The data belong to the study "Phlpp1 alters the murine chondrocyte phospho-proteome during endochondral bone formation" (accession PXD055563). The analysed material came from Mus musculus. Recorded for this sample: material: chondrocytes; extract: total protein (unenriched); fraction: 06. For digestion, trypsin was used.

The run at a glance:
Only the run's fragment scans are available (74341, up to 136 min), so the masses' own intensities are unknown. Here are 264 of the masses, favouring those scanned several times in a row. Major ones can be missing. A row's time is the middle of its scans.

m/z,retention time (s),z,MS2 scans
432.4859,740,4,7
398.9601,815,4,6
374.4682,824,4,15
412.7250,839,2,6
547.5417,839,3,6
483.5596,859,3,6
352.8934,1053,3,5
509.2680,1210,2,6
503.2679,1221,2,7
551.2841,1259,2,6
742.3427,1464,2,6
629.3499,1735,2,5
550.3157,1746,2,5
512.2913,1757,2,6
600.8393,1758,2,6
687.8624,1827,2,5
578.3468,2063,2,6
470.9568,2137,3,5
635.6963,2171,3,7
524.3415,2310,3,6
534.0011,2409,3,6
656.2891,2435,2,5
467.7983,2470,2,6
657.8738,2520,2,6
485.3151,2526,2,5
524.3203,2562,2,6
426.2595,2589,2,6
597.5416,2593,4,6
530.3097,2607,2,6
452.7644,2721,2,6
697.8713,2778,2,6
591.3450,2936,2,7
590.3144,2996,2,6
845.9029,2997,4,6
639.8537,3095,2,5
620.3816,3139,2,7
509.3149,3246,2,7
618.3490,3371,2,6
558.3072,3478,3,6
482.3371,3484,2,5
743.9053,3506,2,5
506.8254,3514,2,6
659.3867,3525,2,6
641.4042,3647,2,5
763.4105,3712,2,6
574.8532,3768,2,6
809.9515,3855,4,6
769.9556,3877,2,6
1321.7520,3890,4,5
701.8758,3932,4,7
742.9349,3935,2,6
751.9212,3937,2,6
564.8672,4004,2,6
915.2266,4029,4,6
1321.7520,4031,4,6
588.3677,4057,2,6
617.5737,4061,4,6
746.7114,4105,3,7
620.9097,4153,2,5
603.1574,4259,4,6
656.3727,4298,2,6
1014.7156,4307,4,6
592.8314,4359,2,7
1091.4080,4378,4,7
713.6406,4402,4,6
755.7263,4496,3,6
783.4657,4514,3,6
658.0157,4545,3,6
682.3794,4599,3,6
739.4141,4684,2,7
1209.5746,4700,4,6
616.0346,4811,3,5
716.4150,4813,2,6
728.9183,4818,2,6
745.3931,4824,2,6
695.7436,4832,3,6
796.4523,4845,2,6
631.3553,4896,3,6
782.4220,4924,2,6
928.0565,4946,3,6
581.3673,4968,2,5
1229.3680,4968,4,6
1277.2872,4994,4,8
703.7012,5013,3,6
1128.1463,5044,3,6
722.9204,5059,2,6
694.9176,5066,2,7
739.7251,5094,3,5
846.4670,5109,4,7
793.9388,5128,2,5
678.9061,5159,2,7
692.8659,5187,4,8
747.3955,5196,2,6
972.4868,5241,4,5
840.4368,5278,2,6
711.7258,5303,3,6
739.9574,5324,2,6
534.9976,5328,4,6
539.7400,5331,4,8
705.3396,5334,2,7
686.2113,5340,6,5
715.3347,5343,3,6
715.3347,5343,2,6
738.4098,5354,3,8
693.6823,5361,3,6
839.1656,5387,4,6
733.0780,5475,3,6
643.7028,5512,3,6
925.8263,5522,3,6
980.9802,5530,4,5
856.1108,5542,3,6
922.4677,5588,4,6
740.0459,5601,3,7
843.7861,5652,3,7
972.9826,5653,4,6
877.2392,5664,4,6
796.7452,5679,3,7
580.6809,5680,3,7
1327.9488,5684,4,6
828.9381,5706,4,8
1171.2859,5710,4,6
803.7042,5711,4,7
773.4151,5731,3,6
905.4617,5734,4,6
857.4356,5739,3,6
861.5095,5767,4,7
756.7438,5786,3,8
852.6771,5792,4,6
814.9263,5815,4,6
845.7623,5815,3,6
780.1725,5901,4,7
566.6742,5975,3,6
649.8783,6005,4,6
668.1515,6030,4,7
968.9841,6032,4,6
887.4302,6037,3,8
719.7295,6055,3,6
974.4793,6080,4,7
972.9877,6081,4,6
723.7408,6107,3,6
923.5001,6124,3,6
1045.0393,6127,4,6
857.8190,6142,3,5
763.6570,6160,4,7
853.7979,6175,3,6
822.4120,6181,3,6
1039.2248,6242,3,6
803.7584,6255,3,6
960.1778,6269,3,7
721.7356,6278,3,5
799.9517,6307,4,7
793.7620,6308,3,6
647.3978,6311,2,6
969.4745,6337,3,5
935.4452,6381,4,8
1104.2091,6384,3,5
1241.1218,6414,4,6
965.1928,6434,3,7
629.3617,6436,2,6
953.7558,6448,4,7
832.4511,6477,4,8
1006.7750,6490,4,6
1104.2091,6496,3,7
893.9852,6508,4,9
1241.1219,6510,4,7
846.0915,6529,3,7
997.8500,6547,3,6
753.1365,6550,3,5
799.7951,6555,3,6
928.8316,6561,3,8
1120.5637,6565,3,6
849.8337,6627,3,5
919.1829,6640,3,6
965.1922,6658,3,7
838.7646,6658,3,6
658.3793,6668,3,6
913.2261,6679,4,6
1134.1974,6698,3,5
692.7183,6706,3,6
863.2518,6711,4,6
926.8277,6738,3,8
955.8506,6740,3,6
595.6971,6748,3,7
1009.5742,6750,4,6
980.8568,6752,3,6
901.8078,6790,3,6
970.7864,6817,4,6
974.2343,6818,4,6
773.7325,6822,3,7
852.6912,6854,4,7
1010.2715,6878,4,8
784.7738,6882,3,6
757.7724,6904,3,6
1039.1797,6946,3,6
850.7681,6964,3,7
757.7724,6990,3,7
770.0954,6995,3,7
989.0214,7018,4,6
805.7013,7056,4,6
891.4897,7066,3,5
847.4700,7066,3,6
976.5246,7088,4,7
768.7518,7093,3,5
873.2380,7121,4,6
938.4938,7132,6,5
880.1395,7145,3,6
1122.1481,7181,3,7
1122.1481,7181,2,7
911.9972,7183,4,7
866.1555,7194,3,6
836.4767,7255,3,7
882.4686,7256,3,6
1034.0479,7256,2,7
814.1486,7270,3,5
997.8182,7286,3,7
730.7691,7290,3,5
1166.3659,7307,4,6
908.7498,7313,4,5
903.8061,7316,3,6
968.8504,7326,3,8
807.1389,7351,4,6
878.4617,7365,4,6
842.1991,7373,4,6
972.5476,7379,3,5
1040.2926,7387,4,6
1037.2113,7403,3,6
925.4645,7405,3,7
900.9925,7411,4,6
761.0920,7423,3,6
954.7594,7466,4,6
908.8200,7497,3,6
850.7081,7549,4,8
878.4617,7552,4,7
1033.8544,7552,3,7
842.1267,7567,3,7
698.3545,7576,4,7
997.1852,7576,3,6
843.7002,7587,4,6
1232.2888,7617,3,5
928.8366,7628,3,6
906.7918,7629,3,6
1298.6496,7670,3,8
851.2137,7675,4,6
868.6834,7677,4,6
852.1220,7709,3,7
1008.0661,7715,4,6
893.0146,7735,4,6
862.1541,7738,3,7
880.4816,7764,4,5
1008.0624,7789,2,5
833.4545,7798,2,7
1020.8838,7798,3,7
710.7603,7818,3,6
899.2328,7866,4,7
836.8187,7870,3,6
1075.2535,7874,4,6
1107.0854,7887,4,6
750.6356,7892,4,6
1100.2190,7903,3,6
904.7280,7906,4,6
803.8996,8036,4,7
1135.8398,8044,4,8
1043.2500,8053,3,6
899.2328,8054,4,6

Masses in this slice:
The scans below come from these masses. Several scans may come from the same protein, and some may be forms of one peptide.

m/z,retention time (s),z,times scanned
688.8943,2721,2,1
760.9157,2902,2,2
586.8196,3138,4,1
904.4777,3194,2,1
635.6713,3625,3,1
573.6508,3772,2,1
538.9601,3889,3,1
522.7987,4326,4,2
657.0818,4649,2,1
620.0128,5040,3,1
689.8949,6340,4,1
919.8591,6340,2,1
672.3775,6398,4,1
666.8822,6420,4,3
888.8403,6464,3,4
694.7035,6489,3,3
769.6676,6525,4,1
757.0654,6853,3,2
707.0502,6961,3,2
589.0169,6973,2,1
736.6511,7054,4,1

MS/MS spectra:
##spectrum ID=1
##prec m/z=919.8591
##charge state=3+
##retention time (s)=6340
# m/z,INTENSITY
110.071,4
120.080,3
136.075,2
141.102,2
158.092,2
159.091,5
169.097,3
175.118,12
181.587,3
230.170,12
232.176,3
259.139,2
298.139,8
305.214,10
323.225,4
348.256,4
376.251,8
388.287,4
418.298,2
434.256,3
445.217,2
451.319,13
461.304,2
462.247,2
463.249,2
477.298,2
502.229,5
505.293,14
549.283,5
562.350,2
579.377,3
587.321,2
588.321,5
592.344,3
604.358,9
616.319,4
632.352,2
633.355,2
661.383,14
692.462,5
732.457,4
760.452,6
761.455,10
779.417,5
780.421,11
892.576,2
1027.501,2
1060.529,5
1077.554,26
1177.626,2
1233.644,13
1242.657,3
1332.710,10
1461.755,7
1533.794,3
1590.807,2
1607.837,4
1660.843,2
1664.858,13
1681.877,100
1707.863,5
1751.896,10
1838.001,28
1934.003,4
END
Best match: [TMTpro]-EDIK[TMTpro]DYYTDLSILQK[TMTpro] at M+1 (prob. 0.90)
From: Apoptotic protease-activating factor 1 (Apaf1, O88879)
Peaks accounted for:
| m/z | ion |
|---|---|
| 451.319 | y1 |
| 579.377 | y2 |
| 692.462 | y3 |
| 892.576 | y5 |
| 434.256 | b1 |
| 549.283 | b2 |
| 1751.896 | b9 |
| 562.350 | y2-NH3 |
| 1934.003 | b11-H2O |
| 136.075 | imm Y |
| 305.214 | intact tag |

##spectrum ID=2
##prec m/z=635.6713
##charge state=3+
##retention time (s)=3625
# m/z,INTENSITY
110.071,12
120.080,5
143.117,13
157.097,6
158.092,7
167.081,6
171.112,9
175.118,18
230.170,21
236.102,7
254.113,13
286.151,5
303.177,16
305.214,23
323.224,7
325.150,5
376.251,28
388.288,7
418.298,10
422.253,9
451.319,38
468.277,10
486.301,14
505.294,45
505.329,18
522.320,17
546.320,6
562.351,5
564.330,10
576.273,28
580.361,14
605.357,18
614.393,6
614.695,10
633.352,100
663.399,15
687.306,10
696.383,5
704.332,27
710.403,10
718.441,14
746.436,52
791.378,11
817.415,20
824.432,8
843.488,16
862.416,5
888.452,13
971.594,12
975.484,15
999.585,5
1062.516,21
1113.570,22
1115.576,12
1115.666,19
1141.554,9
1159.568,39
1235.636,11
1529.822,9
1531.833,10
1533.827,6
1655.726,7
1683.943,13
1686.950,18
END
Best match: [TMTpro]-AEQLPSSALQGSEQR (prob. 0.99)
From: Rab GTPase-binding effector protein 2 (Rabep2, Q91WG2)
Peaks accounted for:
| m/z | ion |
|---|---|
| 175.118 | y1 |
| 303.177 | y2 |
| 576.273 | y5 |
| 704.332 | y6 |
| 817.415 | y7 |
| 888.452 | y8 |
| 975.484 | y9 |
| 1062.516 | y10 |
| 1159.568 | y11 |
| 376.251 | b1 |
| 505.294 | b2 |
| 633.352 | b3 |
| 746.436 | b4 |
| 843.488 | b5 |
| 158.092 | y1-NH3 |
| 286.151 | y2-NH3 |
| 687.306 | y6-NH3 |
| 1141.554 | y11-H2O |
| 605.357 | a3 |
| 718.441 | a4 |
| 305.214 | intact tag |

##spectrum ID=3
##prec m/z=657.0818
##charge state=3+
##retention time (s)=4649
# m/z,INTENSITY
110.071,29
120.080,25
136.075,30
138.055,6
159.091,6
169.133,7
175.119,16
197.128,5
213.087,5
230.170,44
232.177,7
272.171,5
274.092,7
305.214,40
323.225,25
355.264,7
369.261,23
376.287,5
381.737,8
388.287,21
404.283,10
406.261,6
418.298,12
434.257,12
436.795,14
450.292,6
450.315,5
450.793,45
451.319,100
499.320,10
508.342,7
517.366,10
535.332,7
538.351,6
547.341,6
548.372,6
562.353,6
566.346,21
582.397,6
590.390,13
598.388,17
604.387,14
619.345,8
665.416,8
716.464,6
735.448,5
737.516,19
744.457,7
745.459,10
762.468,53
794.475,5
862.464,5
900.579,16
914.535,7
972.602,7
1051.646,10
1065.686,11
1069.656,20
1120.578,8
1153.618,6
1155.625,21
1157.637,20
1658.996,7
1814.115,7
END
Best match: [TMTpro]-K[TMTpro]YPPLPVDK[TMTpro] (prob. 0.99)
From: Receptor-type tyrosine-protein phosphatase alpha (Ptpra, P18052)
Peaks accounted for:
| m/z | ion |
|---|---|
| 451.319 | y1 |
| 566.346 | y2 |
| 665.416 | y3 |
| 762.468 | y4 |
| 381.737 | y4++ |
| 972.602 | y6 |
| 1069.656 | y7 |
| 535.332 | y7++ |
| 737.516 | b1 |
| 369.261 | b1++ |
| 900.579 | b2 |
| 450.793 | b2++ |
| 499.320 | b3++ |
| 604.387 | b5++ |
| 744.457 | y4-H2O |
| 1051.646 | y7-H2O |
| 169.133 | int(PV-CO) |
| 197.128 | int(PV) |
| 619.345 | int(PPLPVD) |
| 136.075 | imm Y |
| 305.214 | intact tag |

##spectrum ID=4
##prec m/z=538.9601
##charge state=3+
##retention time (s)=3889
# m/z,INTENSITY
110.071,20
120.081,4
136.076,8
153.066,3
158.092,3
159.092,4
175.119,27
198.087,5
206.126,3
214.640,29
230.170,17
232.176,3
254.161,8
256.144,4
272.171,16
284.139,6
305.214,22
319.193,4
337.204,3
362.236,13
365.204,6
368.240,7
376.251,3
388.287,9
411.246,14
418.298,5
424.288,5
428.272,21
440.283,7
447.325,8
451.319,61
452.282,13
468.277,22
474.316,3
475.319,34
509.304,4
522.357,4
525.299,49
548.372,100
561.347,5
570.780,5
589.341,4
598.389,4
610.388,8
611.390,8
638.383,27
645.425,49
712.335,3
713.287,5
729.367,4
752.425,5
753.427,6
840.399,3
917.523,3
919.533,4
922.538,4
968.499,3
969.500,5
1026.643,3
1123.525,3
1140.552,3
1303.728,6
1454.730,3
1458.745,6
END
Best match: [TMTpro]-GLPWQGEDPRR (prob. 0.98)
From: Unconventional myosin-IXb (Myo9b, Q9QY06)
Peaks accounted for:
| m/z | ion |
|---|---|
| 175.119 | y1 |
| 428.272 | y3 |
| 214.640 | y3++ |
| 729.367 | y6 |
| 1140.552 | y9 |
| 570.780 | y9++ |
| 362.236 | b1 |
| 475.319 | b2 |
| 158.092 | y1-NH3 |
| 411.246 | y3-NH3 |
| 206.126 | y3-NH3++ |
| 712.335 | y6-NH3 |
| 840.399 | y7-NH3 |
| 1123.525 | y9-NH3 |
| 447.325 | a2 |
| 713.287 | int(PWQGED) |
| 159.092 | imm W |
| 305.214 | intact tag |

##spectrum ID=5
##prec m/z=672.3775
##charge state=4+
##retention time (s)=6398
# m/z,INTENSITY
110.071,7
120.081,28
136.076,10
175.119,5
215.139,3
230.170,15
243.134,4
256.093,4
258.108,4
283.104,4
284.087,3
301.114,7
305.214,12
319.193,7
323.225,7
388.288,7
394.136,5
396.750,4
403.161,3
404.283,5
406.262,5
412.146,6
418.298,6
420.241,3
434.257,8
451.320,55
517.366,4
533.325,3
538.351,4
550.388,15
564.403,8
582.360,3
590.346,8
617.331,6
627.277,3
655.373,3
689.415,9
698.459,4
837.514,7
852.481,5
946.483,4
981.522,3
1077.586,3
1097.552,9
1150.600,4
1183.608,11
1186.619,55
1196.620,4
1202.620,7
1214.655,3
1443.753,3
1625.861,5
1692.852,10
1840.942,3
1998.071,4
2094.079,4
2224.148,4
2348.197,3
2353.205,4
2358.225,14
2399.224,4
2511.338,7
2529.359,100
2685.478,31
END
Best match: [TMTpro]-EVGVYEALK[TMTpro]DDSWLK[TMTpro] plus a sodium ion in place of a proton (+21.982 Da), site not determined (prob. 0.90)
From: Malate dehydrogenase, cytoplasmic (Mdh1, P14152)
Peaks accounted for:
| m/z | ion |
|---|---|
| 451.320 | y1 |
| 564.403 | y2 |
| 837.514 | y4 |
| 1998.071 | y11 |
| 1077.586 | y13++ |
| 434.257 | b1 |
| 533.325 | b2 |
| 590.346 | b3 |
| 689.415 | b4 |
| 852.481 | b5 |
| 981.522 | b6 |
| 406.262 | a1 |
| 136.076 | imm Y |
| 305.214 | intact tag |

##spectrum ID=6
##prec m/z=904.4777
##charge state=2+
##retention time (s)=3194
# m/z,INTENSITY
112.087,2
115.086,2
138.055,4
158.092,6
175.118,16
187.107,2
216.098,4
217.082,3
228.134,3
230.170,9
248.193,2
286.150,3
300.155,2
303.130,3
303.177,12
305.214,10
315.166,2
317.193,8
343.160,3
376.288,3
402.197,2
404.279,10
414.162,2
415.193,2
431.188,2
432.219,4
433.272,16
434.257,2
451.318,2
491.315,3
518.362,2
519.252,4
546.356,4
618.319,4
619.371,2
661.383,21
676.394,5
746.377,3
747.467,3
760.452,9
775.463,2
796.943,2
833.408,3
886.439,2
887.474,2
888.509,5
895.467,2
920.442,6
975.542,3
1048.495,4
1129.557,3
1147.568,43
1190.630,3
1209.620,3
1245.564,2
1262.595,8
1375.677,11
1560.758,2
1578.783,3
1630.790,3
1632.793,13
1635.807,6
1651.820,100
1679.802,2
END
Best match: [TMTpro]-QLDVQSSQVSEAGR (prob. 0.99)
From: Zinc finger CCCH domain-containing protein 14 (Zc3h14, Q8BJ05)
Peaks accounted for:
| m/z | ion |
|---|---|
| 175.118 | y1 |
| 303.177 | y3 |
| 432.219 | y4 |
| 519.252 | y5 |
| 618.319 | y6 |
| 746.377 | y7 |
| 833.408 | y8 |
| 920.442 | y9 |
| 1048.495 | y10 |
| 1147.568 | y11 |
| 1262.595 | y12 |
| 1375.677 | y13 |
| 433.272 | b1 |
| 546.356 | b2 |
| 661.383 | b3 |
| 760.452 | b4 |
| 888.509 | b5 |
| 975.542 | b6 |
| 1190.630 | b8 |
| 158.092 | y1-NH3 |
| 286.150 | y3-NH3 |
| 415.193 | y4-NH3 |
| 1129.557 | y11-H2O |
| 1245.564 | y12-NH3 |
| 518.362 | a2 |
| 895.467 | p-H2O++ |
| 187.107 | int(VS) |
| 216.098 | int(QS) |
| 217.082 | int(SE) |
| 228.134 | int(VQ) |
| 303.130 | int(QSS) |
| 315.166 | int(VQS) |
| 343.160 | int(DVQ) |
| 402.197 | int(VQSS) |
| 431.188 | int(QSSQ) |
| 112.087 | imm R-NH3 |
| 305.214 | intact tag |

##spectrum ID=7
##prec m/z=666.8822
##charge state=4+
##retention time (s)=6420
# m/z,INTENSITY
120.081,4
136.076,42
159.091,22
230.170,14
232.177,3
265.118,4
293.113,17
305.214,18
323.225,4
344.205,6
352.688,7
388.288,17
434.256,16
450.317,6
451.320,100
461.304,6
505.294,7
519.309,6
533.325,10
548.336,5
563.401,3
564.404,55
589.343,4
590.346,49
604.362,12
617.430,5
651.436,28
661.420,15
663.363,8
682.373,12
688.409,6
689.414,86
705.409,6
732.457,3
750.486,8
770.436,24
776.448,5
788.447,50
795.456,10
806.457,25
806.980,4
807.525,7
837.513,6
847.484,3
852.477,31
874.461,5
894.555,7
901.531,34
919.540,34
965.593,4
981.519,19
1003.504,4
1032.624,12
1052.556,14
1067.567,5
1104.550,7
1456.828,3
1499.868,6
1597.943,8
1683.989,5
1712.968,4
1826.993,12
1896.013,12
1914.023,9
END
Against scan 5, the neutral mass is about 21.98 Da lighter. The peaks in common include that scan's b2, b3, b4, b5, b6, y1, y2 and y4.
Best match: [TMTpro]-EVGVYEALK[TMTpro]DDSWLK[TMTpro] (prob. 0.99)
From: Malate dehydrogenase, cytoplasmic (Mdh1, P14152)
Peaks accounted for:
| m/z | ion |
|---|---|
| 451.320 | y1 |
| 564.404 | y2 |
| 750.486 | y3 |
| 837.513 | y4 |
| 1067.567 | y6 |
| 1499.868 | y7 |
| 806.980 | y8++ |
| 1683.989 | y9 |
| 434.256 | b1 |
| 533.325 | b2 |
| 590.346 | b3 |
| 689.414 | b4 |
| 852.477 | b5 |
| 981.519 | b6 |
| 1052.556 | b7 |
| 1597.943 | b9 |
| 1712.968 | b10 |
| 661.420 | a4 |
| 265.118 | int(YE-CO) |
| 293.113 | int(YE) |
| 548.336 | int(K[TMTpro]D) |
| 617.430 | int(ALK[TMTpro]) |
| 663.363 | int(K[TMTpro]DD) |
| 732.457 | int(ALK[TMTpro]D) |
| 776.448 | int(LK[TMTpro]DD) |
| 136.076 | imm Y |
| 159.091 | imm W |
| 305.214 | intact tag |
Looks chimeric with: [TMTpro]-EAVTTLIASGVSIK[TMTpro], 3+, precursor 666.41. Ions: b2 505.294, b3 604.362, y3 651.436, b4 705.409, b5 806.457, y5 807.525, y6 894.555, b6 919.540, y7 965.593, b7 1032.624

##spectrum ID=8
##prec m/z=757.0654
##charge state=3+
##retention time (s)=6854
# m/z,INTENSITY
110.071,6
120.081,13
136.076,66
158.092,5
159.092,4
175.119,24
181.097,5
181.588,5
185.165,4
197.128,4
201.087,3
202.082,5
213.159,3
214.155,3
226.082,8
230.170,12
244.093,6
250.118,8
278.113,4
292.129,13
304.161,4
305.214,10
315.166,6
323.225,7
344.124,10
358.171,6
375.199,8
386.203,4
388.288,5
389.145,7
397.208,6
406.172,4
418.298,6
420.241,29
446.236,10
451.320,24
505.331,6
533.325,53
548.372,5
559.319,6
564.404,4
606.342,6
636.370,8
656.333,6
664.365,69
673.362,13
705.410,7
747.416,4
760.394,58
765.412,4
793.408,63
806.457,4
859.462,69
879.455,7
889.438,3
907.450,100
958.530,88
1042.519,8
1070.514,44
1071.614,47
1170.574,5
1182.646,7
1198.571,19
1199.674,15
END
Best match: [TMTpro]-DLMENYQIVVSNLAAER (prob. 0.99)
From: Unconventional myosin-IXb (Myo9b, Q9QY06)
Peaks accounted for:
| m/z | ion |
|---|---|
| 175.119 | y1 |
| 304.161 | y2 |
| 375.199 | y3 |
| 446.236 | y4 |
| 559.319 | y5 |
| 673.362 | y6 |
| 760.394 | y7 |
| 859.462 | y8 |
| 958.530 | y9 |
| 1071.614 | y10 |
| 1199.674 | y11 |
| 420.241 | b1 |
| 533.325 | b2 |
| 664.365 | b3 |
| 793.408 | b4 |
| 907.450 | b5 |
| 1070.514 | b6 |
| 1198.571 | b7 |
| 158.092 | y1-NH3 |
| 358.171 | y3-NH3 |
| 656.333 | y6-NH3 |
| 1182.646 | y11-NH3 |
| 889.438 | b5-H2O |
| 505.331 | a2 |
| 636.370 | a3 |
| 765.412 | a4 |
| 879.455 | a5 |
| 1042.519 | a6 |
| 1170.574 | a7 |
| 185.165 | int(IV-CO) |
| 201.087 | int(AE) |
| 202.082 | int(SN) |
| 213.159 | int(IV) |
| 226.082 | int(EN-H2O) |
| 244.093 | int(EN) |
| 250.118 | int(NY-CO) |
| 278.113 | int(NY) |
| 292.129 | int(YQ) |
| 315.166 | int(SNL) |
| 386.203 | int(SNLA) |
| 406.172 | int(NYQ) |
| 136.076 | imm Y |
| 305.214 | intact tag |

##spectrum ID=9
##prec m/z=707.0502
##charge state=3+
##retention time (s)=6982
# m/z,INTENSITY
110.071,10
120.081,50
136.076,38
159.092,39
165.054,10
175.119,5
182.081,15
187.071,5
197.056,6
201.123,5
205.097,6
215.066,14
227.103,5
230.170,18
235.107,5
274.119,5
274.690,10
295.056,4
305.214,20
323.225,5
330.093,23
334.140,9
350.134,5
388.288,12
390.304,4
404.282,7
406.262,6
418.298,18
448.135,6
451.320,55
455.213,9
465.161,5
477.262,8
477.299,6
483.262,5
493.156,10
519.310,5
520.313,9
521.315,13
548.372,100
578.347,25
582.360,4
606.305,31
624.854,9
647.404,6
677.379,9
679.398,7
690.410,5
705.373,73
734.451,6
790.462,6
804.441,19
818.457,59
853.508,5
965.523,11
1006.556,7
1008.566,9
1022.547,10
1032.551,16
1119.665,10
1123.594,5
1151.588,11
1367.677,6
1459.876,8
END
Best match: [TMTpro]-GDEVIFGEFSWPK[TMTpro] (prob. 0.99)
From: Parafibromin (Cdc73, Q8JZM7)
Peaks accounted for:
| m/z | ion |
|---|---|
| 451.320 | y1 |
| 548.372 | y2 |
| 274.690 | y2++ |
| 734.451 | y3 |
| 477.262 | b2 |
| 606.305 | b3 |
| 705.373 | b4 |
| 818.457 | b5 |
| 965.523 | b6 |
| 1022.547 | b7 |
| 1151.588 | b8 |
| 1367.677 | b10-H2O |
| 677.379 | a4 |
| 790.462 | a5 |
| 1123.594 | a8 |
| 187.071 | int(GE) |
| 205.097 | int(FG) |
| 235.107 | int(FS) |
| 274.119 | int(SW) |
| 334.140 | int(FGE) |
| 120.081 | imm F |
| 159.092 | imm W |
| 305.214 | intact tag |

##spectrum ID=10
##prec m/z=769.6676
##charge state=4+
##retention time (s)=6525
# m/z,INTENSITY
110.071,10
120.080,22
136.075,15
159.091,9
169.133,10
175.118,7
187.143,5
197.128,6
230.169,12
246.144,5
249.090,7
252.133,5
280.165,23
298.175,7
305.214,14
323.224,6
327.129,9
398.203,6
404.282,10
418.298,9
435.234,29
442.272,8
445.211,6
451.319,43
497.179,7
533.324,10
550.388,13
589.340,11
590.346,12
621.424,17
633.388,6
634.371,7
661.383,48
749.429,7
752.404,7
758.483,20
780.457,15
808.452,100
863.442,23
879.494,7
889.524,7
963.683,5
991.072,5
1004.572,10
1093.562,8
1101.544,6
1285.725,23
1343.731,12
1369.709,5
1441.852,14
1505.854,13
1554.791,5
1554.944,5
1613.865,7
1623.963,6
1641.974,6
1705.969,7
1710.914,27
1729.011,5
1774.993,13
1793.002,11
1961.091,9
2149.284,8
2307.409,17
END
Best match: [TMTpro]-VEGAFPVTM[Oxidation]LPGDGVGPELMHAVK[TMTpro] (prob. 0.99)
From: Isocitrate dehydrogenase [NAD] subunit, mitochondrial (Idh3b, Q91VA7)
Peaks accounted for:
| m/z | ion |
|---|---|
| 451.319 | y1 |
| 550.388 | y2 |
| 621.424 | y3 |
| 758.483 | y4 |
| 889.524 | y5 |
| 1285.725 | y9 |
| 1613.865 | y13 |
| 1710.914 | y14 |
| 404.282 | b1 |
| 533.324 | b2 |
| 590.346 | b3 |
| 661.383 | b4 |
| 808.452 | b5 |
| 1004.572 | b7 |
| 633.388 | a4 |
| 780.457 | a5 |
| 169.133 | int(PV-CO) |
| 197.128 | int(PV) |
| 249.090 | int(TM[Oxidation]) |
| 280.165 | int(PVT-H2O) |
| 298.175 | int(PVT) |
| 327.129 | int(PGDG) |
| 445.211 | int(PVTM[Oxidation]) |
| 110.071 | imm H |
| 120.080 | imm F |
| 305.214 | intact tag |

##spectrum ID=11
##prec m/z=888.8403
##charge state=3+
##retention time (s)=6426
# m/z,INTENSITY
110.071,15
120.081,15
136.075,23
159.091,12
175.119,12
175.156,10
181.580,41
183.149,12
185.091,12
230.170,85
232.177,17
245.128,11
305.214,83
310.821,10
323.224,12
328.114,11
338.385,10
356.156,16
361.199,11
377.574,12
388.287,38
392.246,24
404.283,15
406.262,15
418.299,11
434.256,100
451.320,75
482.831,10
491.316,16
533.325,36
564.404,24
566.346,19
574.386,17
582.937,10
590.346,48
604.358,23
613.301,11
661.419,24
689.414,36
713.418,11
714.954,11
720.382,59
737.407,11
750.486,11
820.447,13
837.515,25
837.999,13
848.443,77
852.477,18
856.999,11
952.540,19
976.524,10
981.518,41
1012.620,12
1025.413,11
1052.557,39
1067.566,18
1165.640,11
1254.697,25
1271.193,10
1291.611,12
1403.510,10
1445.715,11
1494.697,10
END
The same neutral mass as scan 7, at another charge and at about the same time. Recurring here: that scan's b5, b6, b7, y1, y2, y3, y4 and y6.
Best match: [TMTpro]-EVGVYEALK[TMTpro]DDSWLK[TMTpro] (prob. 0.99)
From: Malate dehydrogenase, cytoplasmic (Mdh1, P14152)
Peaks accounted for:
| m/z | ion |
|---|---|
| 451.320 | y1 |
| 564.404 | y2 |
| 750.486 | y3 |
| 837.515 | y4 |
| 952.540 | y5 |
| 1067.566 | y6 |
| 434.256 | b1 |
| 533.325 | b2 |
| 590.346 | b3 |
| 689.414 | b4 |
| 852.477 | b5 |
| 981.518 | b6 |
| 1052.557 | b7 |
| 1165.640 | b8 |
| 406.262 | a1 |
| 661.419 | a4 |
| 136.075 | imm Y |
| 159.091 | imm W |
| 305.214 | intact tag |

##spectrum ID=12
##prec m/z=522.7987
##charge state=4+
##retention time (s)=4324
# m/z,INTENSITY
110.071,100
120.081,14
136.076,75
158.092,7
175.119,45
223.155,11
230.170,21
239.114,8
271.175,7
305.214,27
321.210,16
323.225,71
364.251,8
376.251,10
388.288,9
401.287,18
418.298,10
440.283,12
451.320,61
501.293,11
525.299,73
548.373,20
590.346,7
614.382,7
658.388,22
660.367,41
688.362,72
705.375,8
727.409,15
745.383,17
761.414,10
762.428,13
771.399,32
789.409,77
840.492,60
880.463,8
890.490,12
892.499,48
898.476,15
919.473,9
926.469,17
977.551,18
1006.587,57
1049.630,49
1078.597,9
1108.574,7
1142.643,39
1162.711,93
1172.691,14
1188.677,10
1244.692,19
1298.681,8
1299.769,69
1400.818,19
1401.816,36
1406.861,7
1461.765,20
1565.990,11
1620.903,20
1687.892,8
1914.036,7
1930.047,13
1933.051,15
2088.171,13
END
Best match: no peptide assigned

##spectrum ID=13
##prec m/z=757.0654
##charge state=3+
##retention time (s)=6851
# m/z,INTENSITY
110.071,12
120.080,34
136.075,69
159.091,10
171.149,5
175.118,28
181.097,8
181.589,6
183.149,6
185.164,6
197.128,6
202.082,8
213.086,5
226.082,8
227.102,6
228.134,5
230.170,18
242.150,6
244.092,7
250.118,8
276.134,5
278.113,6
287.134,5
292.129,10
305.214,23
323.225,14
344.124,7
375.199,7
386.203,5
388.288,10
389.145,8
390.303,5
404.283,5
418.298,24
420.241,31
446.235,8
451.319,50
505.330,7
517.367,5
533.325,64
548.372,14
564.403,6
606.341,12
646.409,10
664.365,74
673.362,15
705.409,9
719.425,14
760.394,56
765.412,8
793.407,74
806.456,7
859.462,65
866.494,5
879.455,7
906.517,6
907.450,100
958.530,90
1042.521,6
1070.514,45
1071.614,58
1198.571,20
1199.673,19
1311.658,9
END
The same precursor as scan 8 and at about the same time. Recurring here: scan 8's y3, y4, y6, y7, y8, y9, y10 and y11.
Best match: [TMTpro]-DLMENYQIVVSNLAAER (prob. 0.99)
From: Unconventional myosin-IXb (Myo9b, Q9QY06)
Peaks accounted for:
| m/z | ion |
|---|---|
| 175.118 | y1 |
| 375.199 | y3 |
| 446.235 | y4 |
| 673.362 | y6 |
| 760.394 | y7 |
| 859.462 | y8 |
| 958.530 | y9 |
| 1071.614 | y10 |
| 1199.673 | y11 |
| 420.241 | b1 |
| 533.325 | b2 |
| 664.365 | b3 |
| 793.407 | b4 |
| 907.450 | b5 |
| 1070.514 | b6 |
| 1198.571 | b7 |
| 1311.658 | b8 |
| 287.134 | y2-NH3 |
| 505.330 | a2 |
| 765.412 | a4 |
| 879.455 | a5 |
| 1042.521 | a6 |
| 202.082 | int(SN) |
| 226.082 | int(EN-H2O) |
| 228.134 | int(NL) |
| 242.150 | int(QI) |
| 244.092 | int(EN) |
| 250.118 | int(NY-CO) |
| 278.113 | int(NY) |
| 292.129 | int(YQ) |
| 386.203 | int(SNLA) |
| 136.075 | imm Y |
| 305.214 | intact tag |

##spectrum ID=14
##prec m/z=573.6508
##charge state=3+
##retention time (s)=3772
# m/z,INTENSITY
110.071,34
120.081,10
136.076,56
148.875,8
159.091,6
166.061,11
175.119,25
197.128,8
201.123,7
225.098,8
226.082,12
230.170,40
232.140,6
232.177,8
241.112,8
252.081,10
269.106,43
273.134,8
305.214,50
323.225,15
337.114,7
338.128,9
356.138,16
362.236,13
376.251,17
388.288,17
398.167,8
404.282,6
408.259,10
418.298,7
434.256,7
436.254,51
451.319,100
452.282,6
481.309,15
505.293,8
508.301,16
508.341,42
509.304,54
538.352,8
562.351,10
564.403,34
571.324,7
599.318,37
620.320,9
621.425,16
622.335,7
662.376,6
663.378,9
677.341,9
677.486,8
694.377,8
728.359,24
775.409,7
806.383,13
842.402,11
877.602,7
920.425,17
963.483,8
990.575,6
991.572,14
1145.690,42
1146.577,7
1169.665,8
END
Best match: [TMTpro]-MYENQQLGK[TMTpro] (prob. 0.99)
From: Unconventional myosin-IXb (Myo9b, Q9QY06)
Peaks accounted for:
| m/z | ion |
|---|---|
| 451.319 | y1 |
| 508.341 | y2 |
| 621.425 | y3 |
| 436.254 | b1 |
| 599.318 | b2 |
| 728.359 | b3 |
| 842.402 | b4 |
| 408.259 | a1 |
| 571.324 | a2 |
| 136.076 | imm Y |
| 305.214 | intact tag |

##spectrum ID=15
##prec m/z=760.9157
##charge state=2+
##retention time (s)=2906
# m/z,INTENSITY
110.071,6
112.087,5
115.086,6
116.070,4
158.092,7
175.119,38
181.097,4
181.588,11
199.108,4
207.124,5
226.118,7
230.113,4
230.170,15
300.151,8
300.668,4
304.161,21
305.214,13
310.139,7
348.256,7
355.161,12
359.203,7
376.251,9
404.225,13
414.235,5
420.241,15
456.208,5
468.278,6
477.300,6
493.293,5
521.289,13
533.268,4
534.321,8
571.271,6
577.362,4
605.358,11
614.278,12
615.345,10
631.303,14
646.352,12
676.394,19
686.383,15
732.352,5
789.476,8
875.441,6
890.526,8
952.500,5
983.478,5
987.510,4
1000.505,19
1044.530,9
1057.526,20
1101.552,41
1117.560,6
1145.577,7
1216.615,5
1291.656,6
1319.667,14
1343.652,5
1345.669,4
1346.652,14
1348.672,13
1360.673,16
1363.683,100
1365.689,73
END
Best match: [TMTpro]-ATGAALTPTEER (prob. 0.99)
From: Unconventional myosin-IXb (Myo9b, Q9QY06)
Peaks accounted for:
| m/z | ion |
|---|---|
| 175.119 | y1 |
| 304.161 | y2 |
| 631.303 | y5 |
| 732.352 | y6 |
| 987.510 | y9 |
| 1044.530 | y10 |
| 1145.577 | y11 |
| 376.251 | b1 |
| 477.300 | b2 |
| 534.321 | b3 |
| 605.358 | b4 |
| 676.394 | b5 |
| 789.476 | b6 |
| 890.526 | b7 |
| 158.092 | y1-NH3 |
| 614.278 | y5-NH3 |
| 348.256 | a1 |
| 577.362 | a4 |
| 230.113 | int(TGA) |
| 112.087 | imm R-NH3 |
| 305.214 | intact tag |
Looks chimeric with: [TMTpro]-DTPQELEQTR, 2+, precursor 760.90. Ions: y3 404.225, b2 521.289, y4 533.268, y5 646.352, b5 875.441, y8 1000.505, y9 1101.552

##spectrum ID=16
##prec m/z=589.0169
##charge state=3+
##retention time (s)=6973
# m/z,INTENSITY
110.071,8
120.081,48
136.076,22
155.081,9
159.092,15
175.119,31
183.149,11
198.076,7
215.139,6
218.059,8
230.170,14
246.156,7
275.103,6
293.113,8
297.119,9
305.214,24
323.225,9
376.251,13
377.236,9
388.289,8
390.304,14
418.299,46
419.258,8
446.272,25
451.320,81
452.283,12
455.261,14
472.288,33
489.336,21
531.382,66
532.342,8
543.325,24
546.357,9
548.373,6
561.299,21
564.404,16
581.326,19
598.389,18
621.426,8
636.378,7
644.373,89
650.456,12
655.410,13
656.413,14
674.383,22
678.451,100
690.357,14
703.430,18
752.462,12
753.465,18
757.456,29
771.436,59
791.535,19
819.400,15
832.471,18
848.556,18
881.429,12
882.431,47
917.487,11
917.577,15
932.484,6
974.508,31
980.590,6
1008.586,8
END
Best match: [TMTpro]-ILFIGC[Carbamidomethyl]ITAPTVR (prob. 0.99)
From: Phosphatidylserine synthase 1 (Ptdss1, Q99LH2)
Peaks accounted for:
| m/z | ion |
|---|---|
| 175.119 | y1 |
| 472.288 | y4 |
| 543.325 | y5 |
| 644.373 | y6 |
| 757.456 | y7 |
| 917.487 | y8 |
| 974.508 | y9 |
| 418.299 | b1 |
| 531.382 | b2 |
| 678.451 | b3 |
| 791.535 | b4 |
| 848.556 | b5 |
| 1008.586 | b6 |
| 455.261 | y4-NH3 |
| 390.304 | a1 |
| 650.456 | a3 |
| 980.590 | a6 |
| 215.139 | int(IT) |
| 218.059 | int(GC[Carbamidomethyl]) |
| 120.081 | imm F |
| 305.214 | intact tag |

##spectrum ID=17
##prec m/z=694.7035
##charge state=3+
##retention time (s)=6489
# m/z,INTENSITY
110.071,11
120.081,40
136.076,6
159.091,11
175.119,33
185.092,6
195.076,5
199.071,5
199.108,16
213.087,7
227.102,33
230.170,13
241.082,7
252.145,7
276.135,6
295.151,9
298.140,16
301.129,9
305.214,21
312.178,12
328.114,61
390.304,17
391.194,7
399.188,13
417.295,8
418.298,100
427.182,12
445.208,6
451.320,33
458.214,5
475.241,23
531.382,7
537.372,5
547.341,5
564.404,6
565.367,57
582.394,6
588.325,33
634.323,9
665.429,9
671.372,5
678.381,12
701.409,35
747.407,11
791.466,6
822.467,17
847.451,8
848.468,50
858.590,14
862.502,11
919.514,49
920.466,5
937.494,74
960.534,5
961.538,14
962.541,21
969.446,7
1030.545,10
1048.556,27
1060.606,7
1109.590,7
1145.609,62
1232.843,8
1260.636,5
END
Best match: [TMTpro]-LFQEDPEAFLLYHR (prob. 0.99)
From: Ribosomal RNA-processing protein 8 (Rrp8, Q9DB85)
Peaks accounted for:
| m/z | ion |
|---|---|
| 175.119 | y1 |
| 312.178 | y2 |
| 475.241 | y3 |
| 588.325 | y4 |
| 701.409 | y5 |
| 919.514 | y7 |
| 1048.556 | y8 |
| 1145.609 | y9 |
| 1260.636 | y10 |
| 418.298 | b1 |
| 565.367 | b2 |
| 822.467 | b4 |
| 937.494 | b5 |
| 295.151 | y2-NH3 |
| 458.214 | y3-NH3 |
| 1030.545 | y8-H2O |
| 920.466 | b5-NH3 |
| 390.304 | a1 |
| 537.372 | a2 |
| 665.429 | a3 |
| 185.092 | int(DP-CO) |
| 199.108 | int(PE-CO) |
| 213.087 | int(DP) |
| 227.102 | int(PE) |
| 276.135 | int(FQ) |
| 298.140 | int(PEA) |
| 301.129 | int(YH) |
| 445.208 | int(PEAF) |
| 671.372 | int(PEAFLL) |
| 110.071 | imm H |
| 120.081 | imm F |
| 136.076 | imm Y |
| 305.214 | intact tag |

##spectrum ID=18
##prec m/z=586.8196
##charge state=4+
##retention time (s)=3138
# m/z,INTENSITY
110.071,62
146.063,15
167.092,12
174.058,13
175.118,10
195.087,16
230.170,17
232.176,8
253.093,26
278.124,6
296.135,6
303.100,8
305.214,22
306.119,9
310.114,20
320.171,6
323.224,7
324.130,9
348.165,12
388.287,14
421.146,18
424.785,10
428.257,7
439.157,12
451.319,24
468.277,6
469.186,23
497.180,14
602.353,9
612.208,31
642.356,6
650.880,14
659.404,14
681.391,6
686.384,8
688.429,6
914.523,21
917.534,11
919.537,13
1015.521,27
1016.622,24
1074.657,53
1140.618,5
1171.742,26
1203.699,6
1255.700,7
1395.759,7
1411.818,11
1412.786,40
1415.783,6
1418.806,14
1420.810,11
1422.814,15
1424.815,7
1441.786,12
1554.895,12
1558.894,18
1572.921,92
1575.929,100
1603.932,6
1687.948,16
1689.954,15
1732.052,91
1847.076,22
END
Best match: [Acetyl]-MEGHDPK[TMTpro]EPEQLRK[TMTpro] (prob. 0.99)
From: Heterogeneous nuclear ribonucleoprotein A3 (Gm6793, B2RXM2)
Peaks accounted for:
| m/z | ion |
|---|---|
| 451.319 | y1 |
| 424.785 | y4++ |
| 1074.657 | y6 |
| 1203.699 | y7 |
| 602.353 | y7++ |
| 681.391 | y12+++ |
| 174.058 | b1 |
| 303.100 | b2 |
| 497.180 | b4 |
| 612.208 | b5 |
| 146.063 | a1 |
| 469.186 | a4 |
| 306.119 | int(EGH-H2O) |
| 310.114 | int(GHD) |
| 324.130 | int(EGH) |
| 439.157 | int(EGHD) |
| 659.404 | int(PK[TMTpro]E) |
| 110.071 | imm H |
| 305.214 | intact tag |

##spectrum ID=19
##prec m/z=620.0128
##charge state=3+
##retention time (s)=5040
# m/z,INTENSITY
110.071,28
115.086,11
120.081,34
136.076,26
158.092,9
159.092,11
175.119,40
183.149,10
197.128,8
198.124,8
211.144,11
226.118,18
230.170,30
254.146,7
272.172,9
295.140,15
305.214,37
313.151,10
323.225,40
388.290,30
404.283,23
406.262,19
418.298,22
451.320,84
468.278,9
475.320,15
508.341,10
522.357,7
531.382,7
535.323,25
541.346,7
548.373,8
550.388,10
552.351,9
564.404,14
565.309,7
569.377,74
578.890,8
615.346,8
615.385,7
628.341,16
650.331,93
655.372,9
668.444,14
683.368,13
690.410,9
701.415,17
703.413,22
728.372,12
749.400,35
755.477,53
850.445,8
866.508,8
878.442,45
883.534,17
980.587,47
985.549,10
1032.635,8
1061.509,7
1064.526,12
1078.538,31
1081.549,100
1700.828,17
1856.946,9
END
Best match: [TMTpro]-TEDVEPQSVPLLAR (prob. 0.99)
From: Receptor-type tyrosine-protein phosphatase alpha (Ptpra, P18052)
Peaks accounted for:
| m/z | ion |
|---|---|
| 175.119 | y1 |
| 569.377 | y5 |
| 668.444 | y6 |
| 755.477 | y7 |
| 883.534 | y8 |
| 980.587 | y9 |
| 406.262 | b1 |
| 650.331 | b3 |
| 749.400 | b4 |
| 878.442 | b5 |
| 158.092 | y1-NH3 |
| 552.351 | y5-NH3 |
| 866.508 | y8-NH3 |
| 850.445 | a5 |
| 295.140 | int(PQS-H2O) |
| 313.151 | int(PQS) |
| 305.214 | intact tag |

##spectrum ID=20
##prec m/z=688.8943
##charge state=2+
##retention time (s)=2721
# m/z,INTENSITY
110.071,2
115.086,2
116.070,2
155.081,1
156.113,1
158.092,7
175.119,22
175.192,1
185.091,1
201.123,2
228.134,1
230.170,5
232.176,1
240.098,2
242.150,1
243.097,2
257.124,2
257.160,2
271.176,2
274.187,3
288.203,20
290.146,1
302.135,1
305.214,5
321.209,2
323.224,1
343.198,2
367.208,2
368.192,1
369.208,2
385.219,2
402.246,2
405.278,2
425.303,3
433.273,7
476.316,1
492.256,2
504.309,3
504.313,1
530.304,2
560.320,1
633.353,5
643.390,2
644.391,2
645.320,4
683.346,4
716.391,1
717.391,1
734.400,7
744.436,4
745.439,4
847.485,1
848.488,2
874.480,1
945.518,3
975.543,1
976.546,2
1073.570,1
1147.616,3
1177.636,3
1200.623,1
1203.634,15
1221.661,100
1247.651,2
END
Best match: [TMTpro]-QAETLQQVR (prob. 0.99)
From: Rab GTPase-binding effector protein 2 (Rabep2, Q91WG2)
Peaks accounted for:
| m/z | ion |
|---|---|
| 175.119 | y1 |
| 274.187 | y2 |
| 402.246 | y3 |
| 530.304 | y4 |
| 643.390 | y5 |
| 744.436 | y6 |
| 433.273 | b1 |
| 504.309 | b2 |
| 633.353 | b3 |
| 734.400 | b4 |
| 847.485 | b5 |
| 975.543 | b6 |
| 158.092 | y1-NH3 |
| 257.160 | y2-NH3 |
| 385.219 | y3-NH3 |
| 716.391 | b4-H2O |
| 405.278 | a1 |
| 476.316 | a2 |
| 302.135 | int(AET) |
| 343.198 | int(TLQ) |
| 305.214 | intact tag |

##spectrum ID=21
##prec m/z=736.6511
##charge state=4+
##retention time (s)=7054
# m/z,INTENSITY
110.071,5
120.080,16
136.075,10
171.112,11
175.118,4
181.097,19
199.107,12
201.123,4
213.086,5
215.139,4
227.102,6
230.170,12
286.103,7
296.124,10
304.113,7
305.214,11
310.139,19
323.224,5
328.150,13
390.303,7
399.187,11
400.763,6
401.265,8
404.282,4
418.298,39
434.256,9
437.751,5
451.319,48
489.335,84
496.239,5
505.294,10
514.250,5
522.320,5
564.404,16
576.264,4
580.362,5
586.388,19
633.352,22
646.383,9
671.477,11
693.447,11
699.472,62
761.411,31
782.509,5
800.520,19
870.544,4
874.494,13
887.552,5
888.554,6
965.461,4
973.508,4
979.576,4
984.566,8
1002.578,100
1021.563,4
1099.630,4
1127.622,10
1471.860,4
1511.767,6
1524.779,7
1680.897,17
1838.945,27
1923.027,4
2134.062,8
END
Best match: [TMTpro]-EAQQLFLEPEVLDPESVELK[TMTpro] with a sodium ion in place of a proton (+21.982 Da); the site is not settled (prob. 0.90)
From: Flap endonuclease 1 (Fen1, Q8C5X6)
Peaks accounted for:
| m/z | ion |
|---|---|
| 451.319 | y1 |
| 564.404 | y2 |
| 693.447 | y3 |
| 1680.897 | y12 |
| 1923.027 | y14 |
| 434.256 | b1 |
| 505.294 | b2 |
| 633.352 | b3 |
| 761.411 | b4 |
| 874.494 | b5 |
| 1021.563 | b6 |
| 1511.767 | b10 |
| 1838.945 | b13 |
| 2134.062 | b16-H2O |
| 576.264 | int(PE[Cation:Na]VLD) |
| 120.080 | imm F |
| 305.214 | intact tag |

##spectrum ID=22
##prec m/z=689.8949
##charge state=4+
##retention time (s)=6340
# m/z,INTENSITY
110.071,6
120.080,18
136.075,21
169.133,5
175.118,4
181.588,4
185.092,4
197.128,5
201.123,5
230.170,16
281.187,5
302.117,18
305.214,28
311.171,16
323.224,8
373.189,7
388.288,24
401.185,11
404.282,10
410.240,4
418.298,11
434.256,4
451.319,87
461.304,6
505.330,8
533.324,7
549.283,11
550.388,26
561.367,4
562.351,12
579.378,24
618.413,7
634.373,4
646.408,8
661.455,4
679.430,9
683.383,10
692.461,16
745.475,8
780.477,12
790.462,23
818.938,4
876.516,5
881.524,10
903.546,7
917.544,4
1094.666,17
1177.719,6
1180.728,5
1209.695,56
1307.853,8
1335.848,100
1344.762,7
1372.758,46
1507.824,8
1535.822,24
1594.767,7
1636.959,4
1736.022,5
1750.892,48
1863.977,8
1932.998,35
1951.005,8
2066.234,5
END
Best match: [TMTpro]-EDIK[TMTpro]DYYTDLSILQK[TMTpro] (prob. 0.99)
From: Apoptotic protease-activating factor 1 (Apaf1, O88879)
Peaks accounted for:
| m/z | ion |
|---|---|
| 451.319 | y1 |
| 579.378 | y2 |
| 692.461 | y3 |
| 434.256 | b1 |
| 549.283 | b2 |
| 1094.666 | b4 |
| 1209.695 | b5 |
| 1372.758 | b6 |
| 1535.822 | b7 |
| 818.938 | b8++ |
| 561.367 | y2-H2O |
| 562.351 | y2-NH3 |
| 634.373 | a3 |
| 1344.762 | a6 |
| 1507.824 | a7 |
| 136.075 | imm Y |
| 305.214 | intact tag |

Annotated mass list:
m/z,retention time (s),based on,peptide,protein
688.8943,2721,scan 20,[TMTpro]-QAETLQQVR,Rabep2
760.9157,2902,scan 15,[TMTpro]-ATGAALTPTEER,Myo9b
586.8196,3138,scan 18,[Acetyl]-MEGHDPK[TMTpro]EPEQLRK[TMTpro],Heterogeneous nuclear ribonucleoprotein A3 (B2RXM2)
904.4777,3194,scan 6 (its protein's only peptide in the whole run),[TMTpro]-QLDVQSSQVSEAGR,Zc3h14 (rests on one peptide)
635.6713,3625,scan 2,[TMTpro]-AEQLPSSALQGSEQR,Rabep2
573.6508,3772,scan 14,[TMTpro]-MYENQQLGK[TMTpro],Myo9b
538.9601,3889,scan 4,[TMTpro]-GLPWQGEDPRR,Myo9b
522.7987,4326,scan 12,unlabelled,-
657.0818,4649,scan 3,[TMTpro]-K[TMTpro]YPPLPVDK[TMTpro],Ptpra
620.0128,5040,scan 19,[TMTpro]-TEDVEPQSVPLLAR,Ptpra
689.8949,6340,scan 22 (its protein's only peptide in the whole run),[TMTpro]-EDIK[TMTpro]DYYTDLSILQK[TMTpro],Apaf1 (rests on one peptide)
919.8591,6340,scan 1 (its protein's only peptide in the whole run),[TMTpro]-EDIK[TMTpro]DYYTDLSILQK[TMTpro] at M+1,Apaf1 (rests on one peptide)
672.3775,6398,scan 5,[TMTpro]-EVGVYEALK[TMTpro]DDSWLK[TMTpro] + a sodium ion in place of a proton (+21.982 Da) (site open),Mdh1
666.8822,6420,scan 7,[TMTpro]-EVGVYEALK[TMTpro]DDSWLK[TMTpro],Mdh1
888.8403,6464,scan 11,[TMTpro]-EVGVYEALK[TMTpro]DDSWLK[TMTpro],Mdh1
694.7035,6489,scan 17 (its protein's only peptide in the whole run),[TMTpro]-LFQEDPEAFLLYHR,Rrp8 (rests on one peptide)
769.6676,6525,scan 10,[TMTpro]-VEGAFPVTM[Oxidation]LPGDGVGPELMHAVK[TMTpro],Idh3b
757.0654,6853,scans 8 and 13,[TMTpro]-DLMENYQIVVSNLAAER,Myo9b
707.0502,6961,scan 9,[TMTpro]-GDEVIFGEFSWPK[TMTpro],Cdc73
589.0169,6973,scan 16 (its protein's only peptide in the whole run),[TMTpro]-ILFIGC[Carbamidomethyl]ITAPTVR,Ptdss1 (rests on one peptide)
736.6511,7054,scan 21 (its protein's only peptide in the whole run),"[TMTpro]-EAQQLFLEPEVLDPESVELK[TMTpro], carrying a sodium ion in place of a proton (+21.982 Da) at an undetermined site",Fen1 (rests on one peptide)

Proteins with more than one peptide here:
- Scans 2 and 20: 2 peptides of Rab GTPase-binding effector protein 2 (Rabep2, Q91WG2). These scans cover residues 374-388 and 529-537 of its 554 residues.
- Scans 3 and 19: 2 peptides of Receptor-type tyrosine-protein phosphatase alpha (Ptpra, P18052). These scans cover residues 188-201 and 208-216 of its 829 residues.
- Scans 4, 8, 13, 14 and 15: 4 peptides of Unconventional myosin-IXb (Myo9b, Q9QY06). These scans cover residues 202-210, 752-762, 1311-1322 and 1523-1539 of its 2114 residues.